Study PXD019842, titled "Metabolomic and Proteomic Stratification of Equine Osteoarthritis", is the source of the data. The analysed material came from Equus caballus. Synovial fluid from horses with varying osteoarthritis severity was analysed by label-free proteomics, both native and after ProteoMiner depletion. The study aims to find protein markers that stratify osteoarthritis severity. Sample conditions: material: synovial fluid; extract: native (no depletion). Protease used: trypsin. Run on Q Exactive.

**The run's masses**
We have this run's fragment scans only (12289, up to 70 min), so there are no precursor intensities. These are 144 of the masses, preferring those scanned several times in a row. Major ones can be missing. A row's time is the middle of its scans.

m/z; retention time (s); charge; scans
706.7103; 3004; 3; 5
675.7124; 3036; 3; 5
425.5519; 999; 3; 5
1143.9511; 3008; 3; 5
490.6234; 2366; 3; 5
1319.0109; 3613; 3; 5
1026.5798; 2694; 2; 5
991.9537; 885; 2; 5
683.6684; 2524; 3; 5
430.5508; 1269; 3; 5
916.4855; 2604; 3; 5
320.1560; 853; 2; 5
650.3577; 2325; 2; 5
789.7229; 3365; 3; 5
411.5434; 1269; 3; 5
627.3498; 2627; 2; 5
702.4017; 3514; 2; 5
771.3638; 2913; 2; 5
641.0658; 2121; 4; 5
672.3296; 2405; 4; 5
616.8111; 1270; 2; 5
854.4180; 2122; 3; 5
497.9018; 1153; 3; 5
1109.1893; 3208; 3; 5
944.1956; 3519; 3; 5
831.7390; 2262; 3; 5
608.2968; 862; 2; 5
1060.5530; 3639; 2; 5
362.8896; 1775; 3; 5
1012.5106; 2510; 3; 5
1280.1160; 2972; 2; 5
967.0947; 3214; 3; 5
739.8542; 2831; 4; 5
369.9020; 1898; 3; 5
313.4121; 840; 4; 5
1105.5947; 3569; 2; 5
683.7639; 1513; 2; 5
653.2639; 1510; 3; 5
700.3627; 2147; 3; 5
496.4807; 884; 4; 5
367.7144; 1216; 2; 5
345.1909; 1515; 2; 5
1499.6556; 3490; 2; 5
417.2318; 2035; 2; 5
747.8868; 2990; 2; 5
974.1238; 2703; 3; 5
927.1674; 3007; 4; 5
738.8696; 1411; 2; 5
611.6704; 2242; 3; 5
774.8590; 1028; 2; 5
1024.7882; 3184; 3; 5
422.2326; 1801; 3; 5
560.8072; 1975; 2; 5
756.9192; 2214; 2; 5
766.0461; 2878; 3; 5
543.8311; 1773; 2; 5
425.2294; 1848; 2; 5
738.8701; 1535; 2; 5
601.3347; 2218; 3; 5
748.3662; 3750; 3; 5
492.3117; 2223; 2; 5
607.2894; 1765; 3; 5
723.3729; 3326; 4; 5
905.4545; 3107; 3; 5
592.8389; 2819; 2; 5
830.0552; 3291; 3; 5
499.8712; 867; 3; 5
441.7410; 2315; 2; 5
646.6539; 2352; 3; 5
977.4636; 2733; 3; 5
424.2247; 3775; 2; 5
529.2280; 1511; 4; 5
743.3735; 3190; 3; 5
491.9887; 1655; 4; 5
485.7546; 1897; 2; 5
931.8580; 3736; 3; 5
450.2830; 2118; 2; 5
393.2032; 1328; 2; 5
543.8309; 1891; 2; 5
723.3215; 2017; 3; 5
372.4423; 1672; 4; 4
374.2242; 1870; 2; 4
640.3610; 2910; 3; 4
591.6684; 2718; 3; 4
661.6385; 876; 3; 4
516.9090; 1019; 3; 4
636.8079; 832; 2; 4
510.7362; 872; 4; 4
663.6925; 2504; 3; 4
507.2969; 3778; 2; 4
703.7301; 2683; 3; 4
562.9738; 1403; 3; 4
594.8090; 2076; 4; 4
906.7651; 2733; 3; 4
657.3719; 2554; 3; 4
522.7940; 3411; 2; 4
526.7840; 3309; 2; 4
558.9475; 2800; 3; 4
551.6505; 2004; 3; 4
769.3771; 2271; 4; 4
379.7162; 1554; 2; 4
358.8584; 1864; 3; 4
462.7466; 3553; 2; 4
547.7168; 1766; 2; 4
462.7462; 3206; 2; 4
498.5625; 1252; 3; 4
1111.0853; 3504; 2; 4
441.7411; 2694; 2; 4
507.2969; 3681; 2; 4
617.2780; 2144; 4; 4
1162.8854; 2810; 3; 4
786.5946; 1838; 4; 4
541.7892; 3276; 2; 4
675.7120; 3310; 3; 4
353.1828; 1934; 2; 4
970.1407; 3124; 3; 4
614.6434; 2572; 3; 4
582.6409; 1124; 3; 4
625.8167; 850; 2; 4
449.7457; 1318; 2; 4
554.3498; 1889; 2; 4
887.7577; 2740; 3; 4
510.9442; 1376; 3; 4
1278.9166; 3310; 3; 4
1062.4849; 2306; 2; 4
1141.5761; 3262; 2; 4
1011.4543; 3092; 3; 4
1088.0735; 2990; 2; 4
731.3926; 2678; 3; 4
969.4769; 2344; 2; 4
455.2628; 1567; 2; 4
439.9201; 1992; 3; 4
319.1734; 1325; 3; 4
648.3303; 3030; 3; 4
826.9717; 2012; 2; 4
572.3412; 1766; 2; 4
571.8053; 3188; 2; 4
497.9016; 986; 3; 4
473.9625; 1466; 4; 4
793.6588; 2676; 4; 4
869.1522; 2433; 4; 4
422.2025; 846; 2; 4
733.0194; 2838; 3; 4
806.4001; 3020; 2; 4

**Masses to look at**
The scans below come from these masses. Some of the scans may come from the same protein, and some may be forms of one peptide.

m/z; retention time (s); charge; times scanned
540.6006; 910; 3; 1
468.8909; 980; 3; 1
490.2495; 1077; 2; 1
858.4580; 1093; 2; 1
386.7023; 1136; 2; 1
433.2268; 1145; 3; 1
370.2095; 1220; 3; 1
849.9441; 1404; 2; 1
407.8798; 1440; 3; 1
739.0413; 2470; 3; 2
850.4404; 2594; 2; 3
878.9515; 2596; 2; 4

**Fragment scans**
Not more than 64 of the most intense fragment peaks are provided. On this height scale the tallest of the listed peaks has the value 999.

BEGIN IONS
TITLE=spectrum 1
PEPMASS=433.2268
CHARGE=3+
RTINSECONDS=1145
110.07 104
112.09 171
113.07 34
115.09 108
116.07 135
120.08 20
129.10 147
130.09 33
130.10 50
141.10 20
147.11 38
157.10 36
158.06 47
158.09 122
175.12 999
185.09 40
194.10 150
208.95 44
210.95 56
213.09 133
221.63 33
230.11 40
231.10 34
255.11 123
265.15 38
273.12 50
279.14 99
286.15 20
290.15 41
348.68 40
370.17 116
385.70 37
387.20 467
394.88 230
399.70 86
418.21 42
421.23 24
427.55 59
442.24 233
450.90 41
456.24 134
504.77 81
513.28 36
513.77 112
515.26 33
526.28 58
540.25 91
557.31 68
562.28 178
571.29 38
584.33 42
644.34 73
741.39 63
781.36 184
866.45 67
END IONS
Peptide call: [Carbamidomethyl]-DNKRPSGVPDR
Assignment confidence: 65%
Other contenders: DNK[Carbamidomethyl]RPSGVPDR (5%)
Source protein: a variant or close relative of Immmunoglobulin lambda light chain variable region (IGL, A0A0A1E981), if the peptide is right
Marked peaks, taking the likeliest candidate:
112.09	imm(R-NH3)
129.10	int. GV-CO
157.10	int. GV
158.09	y1-NH3
175.12	y1
185.09	int. PS
194.10	y3++
213.09	int. PD
273.12	y2-NH3
286.15	b4++
290.15	y2
370.17	y3-NH3
387.20	y3
427.55	parent-NH3+++
442.24	y8++
456.24	b8++
504.77	b9++
562.28	b10++
866.45	y8-NH3

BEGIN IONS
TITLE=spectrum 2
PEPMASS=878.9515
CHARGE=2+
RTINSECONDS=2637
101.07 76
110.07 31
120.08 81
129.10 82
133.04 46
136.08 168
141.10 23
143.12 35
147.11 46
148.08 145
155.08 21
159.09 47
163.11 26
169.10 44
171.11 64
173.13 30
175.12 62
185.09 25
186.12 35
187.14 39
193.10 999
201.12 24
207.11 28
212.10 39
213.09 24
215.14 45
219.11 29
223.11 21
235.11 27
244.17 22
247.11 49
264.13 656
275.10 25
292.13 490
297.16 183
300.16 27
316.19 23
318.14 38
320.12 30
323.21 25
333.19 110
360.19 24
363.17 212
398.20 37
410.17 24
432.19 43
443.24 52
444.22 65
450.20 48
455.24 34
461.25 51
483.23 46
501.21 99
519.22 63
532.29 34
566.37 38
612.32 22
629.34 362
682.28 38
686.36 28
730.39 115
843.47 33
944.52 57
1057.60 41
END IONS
Peptide call: [Carbamidomethyl]-YAASSYLTLTPAQWK
Assignment confidence: 75%
Source protein: a variant or close relative of Immmunoglobulin lambda light chain variable region (IGL, A0A0A1E981), if the peptide is right
Marked peaks:
101.07	imm(Q)
129.10	y1-H2O
136.08	imm(Y)
141.10	int. PA-CO
147.11	y1
159.09	imm(W)
169.10	int. PA
187.14	int. LT-CO
193.10	a1
215.14	int. LT
264.13	a2
292.13	b2
297.16	int. PAQ
316.19	int. TLT
333.19	y2
363.17	b3
398.20	int. TPAQ
432.19	b4-H2O
443.24	y3-H2O
444.22	y3-NH3
450.20	b4
461.25	y3
483.23	int. PAQW
519.22	b5-H2O
532.29	y4
612.32	y5-NH3
629.34	y5
682.28	b6-H2O
730.39	y6
843.47	y7
944.52	y8
1057.60	y9

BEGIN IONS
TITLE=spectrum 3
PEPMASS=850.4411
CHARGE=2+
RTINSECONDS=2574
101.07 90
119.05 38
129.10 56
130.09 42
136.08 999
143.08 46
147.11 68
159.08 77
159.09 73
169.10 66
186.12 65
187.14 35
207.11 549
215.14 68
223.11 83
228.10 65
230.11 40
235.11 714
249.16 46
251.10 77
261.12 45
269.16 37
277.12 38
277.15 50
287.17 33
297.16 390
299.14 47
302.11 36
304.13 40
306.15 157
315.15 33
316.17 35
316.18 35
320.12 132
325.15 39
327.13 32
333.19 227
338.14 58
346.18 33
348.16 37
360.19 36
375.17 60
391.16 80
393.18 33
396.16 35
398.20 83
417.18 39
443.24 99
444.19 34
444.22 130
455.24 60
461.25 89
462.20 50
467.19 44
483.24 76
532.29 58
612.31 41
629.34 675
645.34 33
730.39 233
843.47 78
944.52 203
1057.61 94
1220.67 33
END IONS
Peptide call: YAASSYLTLTPAQWK
Assignment confidence: 99%
Source protein: a variant or close relative of Immmunoglobulin lambda light chain variable region (IGL, A0A0A1E981)
Marked peaks:
101.07	imm(Q)
129.10	y1-H2O
130.09	y1-NH3
136.08	imm(Y)
143.08	int. AA
147.11	y1
159.08	int. AS
159.09	imm(W)
169.10	int. PA
187.14	int. LT-CO
207.11	a2
215.14	int. LT
223.11	int. SY-CO
230.11	int. AAS
235.11	b2
249.16	int. YL-CO
251.10	int. SY
277.15	int. YL
297.16	int. PAQ
306.15	b3
315.15	int. QW
316.17	y2-NH3
320.12	int. SSY-H2O
333.19	y2
338.14	int. SSY
375.17	b4-H2O
393.18	b4
398.20	int. TPAQ
443.24	y3-H2O
444.22	y3-NH3
461.25	y3
462.20	b5-H2O
483.24	int. PAQW
532.29	y4
612.31	y5-NH3
629.34	y5
730.39	y6
843.47	y7
944.52	y8
1057.61	y9
1220.67	y10

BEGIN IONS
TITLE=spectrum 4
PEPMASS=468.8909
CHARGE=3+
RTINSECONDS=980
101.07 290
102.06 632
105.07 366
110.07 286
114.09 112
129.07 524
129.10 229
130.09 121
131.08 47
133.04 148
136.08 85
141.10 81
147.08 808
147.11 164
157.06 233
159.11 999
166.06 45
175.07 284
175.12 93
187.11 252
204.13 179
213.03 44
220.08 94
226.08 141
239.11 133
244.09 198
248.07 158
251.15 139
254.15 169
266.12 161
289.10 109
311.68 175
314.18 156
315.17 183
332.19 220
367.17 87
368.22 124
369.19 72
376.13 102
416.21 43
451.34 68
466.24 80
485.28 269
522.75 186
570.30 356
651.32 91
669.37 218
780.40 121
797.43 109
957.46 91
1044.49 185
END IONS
Peptide call: SSSVSC[Carbamidomethyl]QVTHQGK
Assignment confidence: 99%
Source protein: Immmunoglobulin lambda light chain variable region (IGL, A0A0A1E981)
Marked peaks:
101.07	imm(Q)
110.07	imm(H)
129.10	y1-H2O
130.09	y1-NH3
133.04	imm(C(cam))
147.08	a2
147.11	y1
157.06	b2-H2O
175.07	b2
187.11	y2-NH3
204.13	y2
220.08	int. SC[Carbamidomethyl]-CO
239.11	int. TH
244.09	b3-H2O
248.07	int. SC[Carbamidomethyl]
266.12	int. HQ
289.10	int. C[Carbamidomethyl]Q
314.18	y3-H2O
315.17	y3-NH3
332.19	y3
367.17	int. THQ
376.13	int. SC[Carbamidomethyl]Q
466.24	int. QVTH
522.75	y9++
570.30	y5
669.37	y6
780.40	y7-NH3
797.43	y7
957.46	y8
1044.49	y9

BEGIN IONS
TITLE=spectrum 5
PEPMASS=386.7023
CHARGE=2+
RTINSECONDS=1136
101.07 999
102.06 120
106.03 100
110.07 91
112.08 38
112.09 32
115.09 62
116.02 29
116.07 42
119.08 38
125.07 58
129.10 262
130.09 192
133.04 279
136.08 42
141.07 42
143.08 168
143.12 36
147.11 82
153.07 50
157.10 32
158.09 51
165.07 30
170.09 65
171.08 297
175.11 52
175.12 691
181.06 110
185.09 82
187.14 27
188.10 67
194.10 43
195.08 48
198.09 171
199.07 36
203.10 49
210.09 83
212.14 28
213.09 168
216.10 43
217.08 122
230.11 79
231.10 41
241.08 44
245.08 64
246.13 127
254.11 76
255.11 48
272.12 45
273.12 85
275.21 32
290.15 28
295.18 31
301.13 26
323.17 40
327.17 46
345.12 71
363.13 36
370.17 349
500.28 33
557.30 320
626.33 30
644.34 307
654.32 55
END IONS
Peptide call: [Carbamidomethyl]-ASGIPDR
Assignment confidence: 85%
Source protein: a variant or close relative of Immmunoglobulin lambda light chain variable region (IGL, A0A0A1E981)
Marked peaks:
101.07	a1
112.09	imm(R-NH3)
158.09	y1-NH3
175.12	y1
185.09	int. PD-CO
188.10	a2
198.09	b2-H2O
213.09	int. PD
216.10	b2
255.11	b3-H2O
273.12	b3
290.15	y2
370.17	y3-NH3
500.28	y4
557.30	y5
626.33	y6-H2O
644.34	y6

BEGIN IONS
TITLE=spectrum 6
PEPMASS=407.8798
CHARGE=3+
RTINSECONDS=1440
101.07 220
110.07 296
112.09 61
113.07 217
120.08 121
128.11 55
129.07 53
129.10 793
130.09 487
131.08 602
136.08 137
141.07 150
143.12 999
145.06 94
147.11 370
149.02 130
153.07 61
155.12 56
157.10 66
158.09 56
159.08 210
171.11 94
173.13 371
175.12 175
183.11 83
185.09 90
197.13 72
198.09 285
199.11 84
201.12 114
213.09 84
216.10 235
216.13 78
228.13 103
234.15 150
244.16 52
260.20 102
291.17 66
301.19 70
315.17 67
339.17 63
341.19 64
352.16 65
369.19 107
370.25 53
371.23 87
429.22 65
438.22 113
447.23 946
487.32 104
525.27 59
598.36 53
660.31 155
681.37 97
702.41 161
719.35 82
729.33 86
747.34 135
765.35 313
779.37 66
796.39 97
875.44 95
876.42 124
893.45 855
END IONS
Peptide call: ASGIPDRFSGSK
Assignment confidence: 99%
Source protein: a variant or close relative of Immmunoglobulin lambda light chain variable region (IGL, A0A0A1E981)
Marked peaks:
112.09	imm(R-NH3)
120.08	imm(F)
129.10	y1-H2O
130.09	y1-NH3
131.08	a2
141.07	b2-H2O
143.12	int. GI-CO
145.06	int. SG
147.11	y1
159.08	b2
171.11	int. GI
185.09	int. PD-CO
198.09	b3-H2O
213.09	int. PD
216.10	b3
216.13	y2-H2O
234.15	y2
291.17	y3
341.19	y6++
369.19	int. PDR
438.22	y8-H2O++
447.23	y8++
525.27	y5
660.31	int. PDRFSG
681.37	y6
779.37	y7-NH3
796.39	y7
875.44	y8-H2O
876.42	y8-NH3
893.45	y8

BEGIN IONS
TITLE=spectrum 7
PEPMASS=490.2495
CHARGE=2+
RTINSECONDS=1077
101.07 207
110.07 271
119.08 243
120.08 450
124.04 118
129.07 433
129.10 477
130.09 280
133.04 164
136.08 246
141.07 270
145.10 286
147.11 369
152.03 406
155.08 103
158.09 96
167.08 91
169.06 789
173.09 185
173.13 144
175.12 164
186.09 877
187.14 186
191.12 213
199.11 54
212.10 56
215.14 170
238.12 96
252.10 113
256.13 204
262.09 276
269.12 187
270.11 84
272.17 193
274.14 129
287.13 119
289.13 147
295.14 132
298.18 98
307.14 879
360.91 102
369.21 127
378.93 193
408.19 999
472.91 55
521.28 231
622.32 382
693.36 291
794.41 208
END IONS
Peptide call: GQTATITC[Carbamidomethyl]K
Assignment confidence: 99%
Source protein: a variant or close relative of Immmunoglobulin lambda light chain variable region (IGL, A0A0A1E981)
Marked peaks:
101.07	imm(Q)
129.10	y1-H2O
130.09	y1-NH3
133.04	imm(C(cam))
145.10	int. TA-CO
147.11	y1
155.08	int. TA-H2O
158.09	a2
169.06	b2-NH3
173.09	int. TA
186.09	b2
187.14	int. TI-CO
215.14	int. TI
256.13	int. TAT-H2O
262.09	int. TC[Carbamidomethyl]
269.12	b3-H2O
270.11	b3-NH3
274.14	int. TAT
287.13	b3
289.13	y2-H2O
307.14	y2
408.19	y3
521.28	y4
622.32	y5
693.36	y6
794.41	y7

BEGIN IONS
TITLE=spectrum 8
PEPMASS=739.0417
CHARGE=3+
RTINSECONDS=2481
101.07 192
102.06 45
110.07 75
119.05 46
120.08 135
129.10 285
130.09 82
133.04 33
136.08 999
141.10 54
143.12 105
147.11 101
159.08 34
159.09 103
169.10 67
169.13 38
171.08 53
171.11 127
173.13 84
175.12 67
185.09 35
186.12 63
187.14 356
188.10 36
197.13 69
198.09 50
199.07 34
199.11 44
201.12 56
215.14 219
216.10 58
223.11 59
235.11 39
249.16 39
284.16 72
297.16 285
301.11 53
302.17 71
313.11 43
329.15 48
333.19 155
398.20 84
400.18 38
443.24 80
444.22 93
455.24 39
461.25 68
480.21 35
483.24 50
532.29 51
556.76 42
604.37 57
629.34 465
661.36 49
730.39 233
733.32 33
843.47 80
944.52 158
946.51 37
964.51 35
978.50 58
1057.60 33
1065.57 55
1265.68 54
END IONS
Relative to scan 3, this peptide measures about 515.24 Da heavier. Shared peaks include that scan's y2, y3, y4, y5, y6, y7, y8 and y9.
Peptide call: QSN[Deamidated]GKYAASSYLTLTPAQWK
Assignment confidence: 80%
Source protein: a variant or close relative of Immmunoglobulin lambda light chain variable region (IGL, A0A0A1E981), if the peptide is right
Marked peaks:
101.07	a1
129.10	y1-H2O
130.09	y1-NH3
136.08	imm(Y)
141.10	int. PA-CO
147.11	y1
159.08	int. AS
159.09	imm(W)
169.10	int. PA
171.11	int. TP-CO
186.12	int. GK
187.14	int. LT-CO
188.10	a2
197.13	int. LT-H2O
198.09	b2-H2O
199.07	b2-NH3
199.11	int. TP
215.14	int. LT
216.10	b2
235.11	int. YA
297.16	int. PAQ
313.11	b3-H2O
333.19	y2
398.20	int. TPAQ
443.24	y3-H2O
444.22	y3-NH3
461.25	y3
483.24	int. PAQW
532.29	y4
629.34	y5
730.39	y6
733.32	b7-NH3
843.47	y7
944.52	y8
1057.60	y9

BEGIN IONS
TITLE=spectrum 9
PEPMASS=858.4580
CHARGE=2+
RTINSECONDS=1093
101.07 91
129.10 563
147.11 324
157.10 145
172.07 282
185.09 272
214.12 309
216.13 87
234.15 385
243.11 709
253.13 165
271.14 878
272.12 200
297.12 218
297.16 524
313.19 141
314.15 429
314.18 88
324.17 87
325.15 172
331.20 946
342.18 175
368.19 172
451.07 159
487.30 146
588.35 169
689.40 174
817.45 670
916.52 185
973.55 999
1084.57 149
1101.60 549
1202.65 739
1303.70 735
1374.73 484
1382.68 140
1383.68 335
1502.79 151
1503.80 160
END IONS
Peptide call: VNGAATTQGVQTTRPSK
Assignment confidence: 99%
Source protein: a variant or close relative of Immmunoglobulin lambda light chain variable region (IGL, A0A0A1E981)
Marked peaks:
101.07	imm(Q)
129.10	y1-H2O
147.11	y1
157.10	int. GV
172.07	int. NG
185.09	int. PS
214.12	b2
216.13	y2-H2O
234.15	y2
243.11	int. NGA
253.13	b3-H2O
271.14	b3
313.19	y3-H2O
314.15	int. NGAA
314.18	a4
324.17	b4-H2O
325.15	b4-NH3
331.20	y3
342.18	b4
487.30	y4
588.35	y5
689.40	y6
817.45	y7
916.52	y8
973.55	y9
1084.57	y10-NH3
1101.60	y10
1202.65	y11
1303.70	y12
1374.73	y13
1502.79	y15
1503.80	y15 isotope

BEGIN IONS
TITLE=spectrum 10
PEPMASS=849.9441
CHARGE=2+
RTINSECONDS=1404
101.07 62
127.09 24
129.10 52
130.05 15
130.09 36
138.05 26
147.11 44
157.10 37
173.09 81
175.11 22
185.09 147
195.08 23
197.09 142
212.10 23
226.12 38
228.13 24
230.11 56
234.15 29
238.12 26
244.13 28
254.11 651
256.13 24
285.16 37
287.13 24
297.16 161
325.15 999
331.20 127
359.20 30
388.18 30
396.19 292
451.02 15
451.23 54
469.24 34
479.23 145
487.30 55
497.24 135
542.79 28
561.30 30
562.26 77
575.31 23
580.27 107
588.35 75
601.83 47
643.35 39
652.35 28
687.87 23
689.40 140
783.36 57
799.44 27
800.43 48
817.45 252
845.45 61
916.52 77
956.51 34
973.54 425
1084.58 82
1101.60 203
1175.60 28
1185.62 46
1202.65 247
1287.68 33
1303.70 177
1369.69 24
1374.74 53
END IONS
Relative to scan 9, the neutral mass is about 17.03 Da lighter. Shared peaks include scan 9's y6, y7, y8, y9, y10, y11, y12 and y13. Shifted by that mass: scan 9's b2 to 197.09, b3 to 254.11, b4 to 325.15.
Peptide call: VN[Ammonia-loss]GAATTQGVQTTRPSK
Assignment confidence: 75%
Source protein: a variant or close relative of Immmunoglobulin lambda light chain variable region (IGL, A0A0A1E981), if the peptide is right
Marked peaks:
101.07	imm(Q)
129.10	y1-H2O
130.09	y1-NH3
147.11	y1
157.10	int. GV
173.09	int. AT
185.09	int. PS
197.09	b2
212.10	int. TQ-H2O
226.12	a3
228.13	int. VQ
230.11	int. TQ
234.15	y2
244.13	int. AAT
254.11	b3
285.16	int. QGV
287.13	int. TQG
297.16	a4
325.15	b4
331.20	y3
359.20	int. TTR
388.18	int. TTQG
396.19	b5
469.24	a6
479.23	b6-H2O
487.30	y4
497.24	b6
542.79	y10-NH3++
580.27	b7-H2O
588.35	y5
601.83	y11++
643.35	y12-H2O++
652.35	y12++
687.87	y13++
689.40	y6
783.36	b9
799.44	y7-H2O
800.43	y7-NH3
817.45	y7
916.52	y8
956.51	y9-NH3
973.54	y9
1084.58	y10-NH3
1101.60	y10
1185.62	y11-NH3
1202.65	y11
1303.70	y12
1374.74	y13

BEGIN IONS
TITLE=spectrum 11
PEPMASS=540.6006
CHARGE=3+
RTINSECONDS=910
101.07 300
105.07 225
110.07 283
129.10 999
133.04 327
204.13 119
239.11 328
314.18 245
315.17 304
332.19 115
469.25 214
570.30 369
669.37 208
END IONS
Against scan 4, this peptide measures about 215.13 Da heavier. The peaks in common include scan 4's y2, y3, y5 and y6.
Peptide call: KSSSSVSC[Carbamidomethyl]QVTHQGK
Assignment confidence: 90%
Source protein: Immmunoglobulin lambda light chain variable region (IGL, A0A0A1E981)
Marked peaks:
101.07	imm(Q)
110.07	imm(H)
129.10	y1-H2O
133.04	imm(C(cam))
204.13	y2
314.18	y3-H2O
315.17	y3-NH3
332.19	y3
469.25	y4
570.30	y5
669.37	y6

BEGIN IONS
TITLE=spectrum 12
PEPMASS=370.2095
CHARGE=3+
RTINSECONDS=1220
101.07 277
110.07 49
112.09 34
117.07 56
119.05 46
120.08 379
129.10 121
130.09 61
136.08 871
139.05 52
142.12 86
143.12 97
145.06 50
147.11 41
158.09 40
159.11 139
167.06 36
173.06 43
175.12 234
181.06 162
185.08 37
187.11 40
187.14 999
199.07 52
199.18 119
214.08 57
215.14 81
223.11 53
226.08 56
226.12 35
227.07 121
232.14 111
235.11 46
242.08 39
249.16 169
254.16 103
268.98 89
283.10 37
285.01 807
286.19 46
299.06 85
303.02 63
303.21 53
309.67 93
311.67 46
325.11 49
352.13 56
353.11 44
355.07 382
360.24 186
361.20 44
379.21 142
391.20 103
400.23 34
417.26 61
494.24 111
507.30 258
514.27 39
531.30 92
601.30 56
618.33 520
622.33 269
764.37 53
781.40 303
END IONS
Peptide call: TLIYSNNKR
Assignment confidence: 99%
Source protein: a variant or close relative of Immmunoglobulin lambda light chain variable region (IGL, A0A0A1E981)
Marked peaks:
112.09	imm(R-NH3)
136.08	imm(Y)
158.09	y1-NH3
175.12	y1
187.14	a2
215.14	b2
286.19	y2-NH3
303.21	y2
309.67	y5++
391.20	y6++
400.23	y3-NH3
417.26	y3
514.27	y4-NH3
531.30	y4
601.30	y5-NH3
618.33	y5
764.37	y6-NH3
781.40	y6

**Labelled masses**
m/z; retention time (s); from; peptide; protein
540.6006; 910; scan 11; KSSSSVSC[Carbamidomethyl]QVTHQGK; IGL
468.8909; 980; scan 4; SSSVSC[Carbamidomethyl]QVTHQGK; IGL
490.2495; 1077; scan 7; GQTATITC[Carbamidomethyl]K; a variant or close relative of IGL
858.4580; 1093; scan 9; VNGAATTQGVQTTRPSK; a variant or close relative of IGL
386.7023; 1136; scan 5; [Carbamidomethyl]-ASGIPDR; a variant or close relative of IGL
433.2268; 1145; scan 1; [Carbamidomethyl]-DNKRPSGVPDR (uncertain); a variant or close relative of IGL, if the peptide is right
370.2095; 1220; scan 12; TLIYSNNKR; a variant or close relative of IGL
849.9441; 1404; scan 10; VN[Ammonia-loss]GAATTQGVQTTRPSK (uncertain); a variant or close relative of IGL, if the peptide is right
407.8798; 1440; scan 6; ASGIPDRFSGSK; a variant or close relative of IGL
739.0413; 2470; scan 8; QSN[Deamidated]GKYAASSYLTLTPAQWK (uncertain); a variant or close relative of IGL, if the peptide is right
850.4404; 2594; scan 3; YAASSYLTLTPAQWK; a variant or close relative of IGL
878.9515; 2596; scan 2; [Carbamidomethyl]-YAASSYLTLTPAQWK (uncertain); a variant or close relative of IGL, if the peptide is right

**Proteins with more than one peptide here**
- Scans 3, 4, 5, 6, 7, 9, 11 and 12: 8 peptides of Immmunoglobulin lambda light chain variable region (IGL, A0A0A1E981) or of its close relatives. Scans 1, 2, 8 and 10 may belong here too.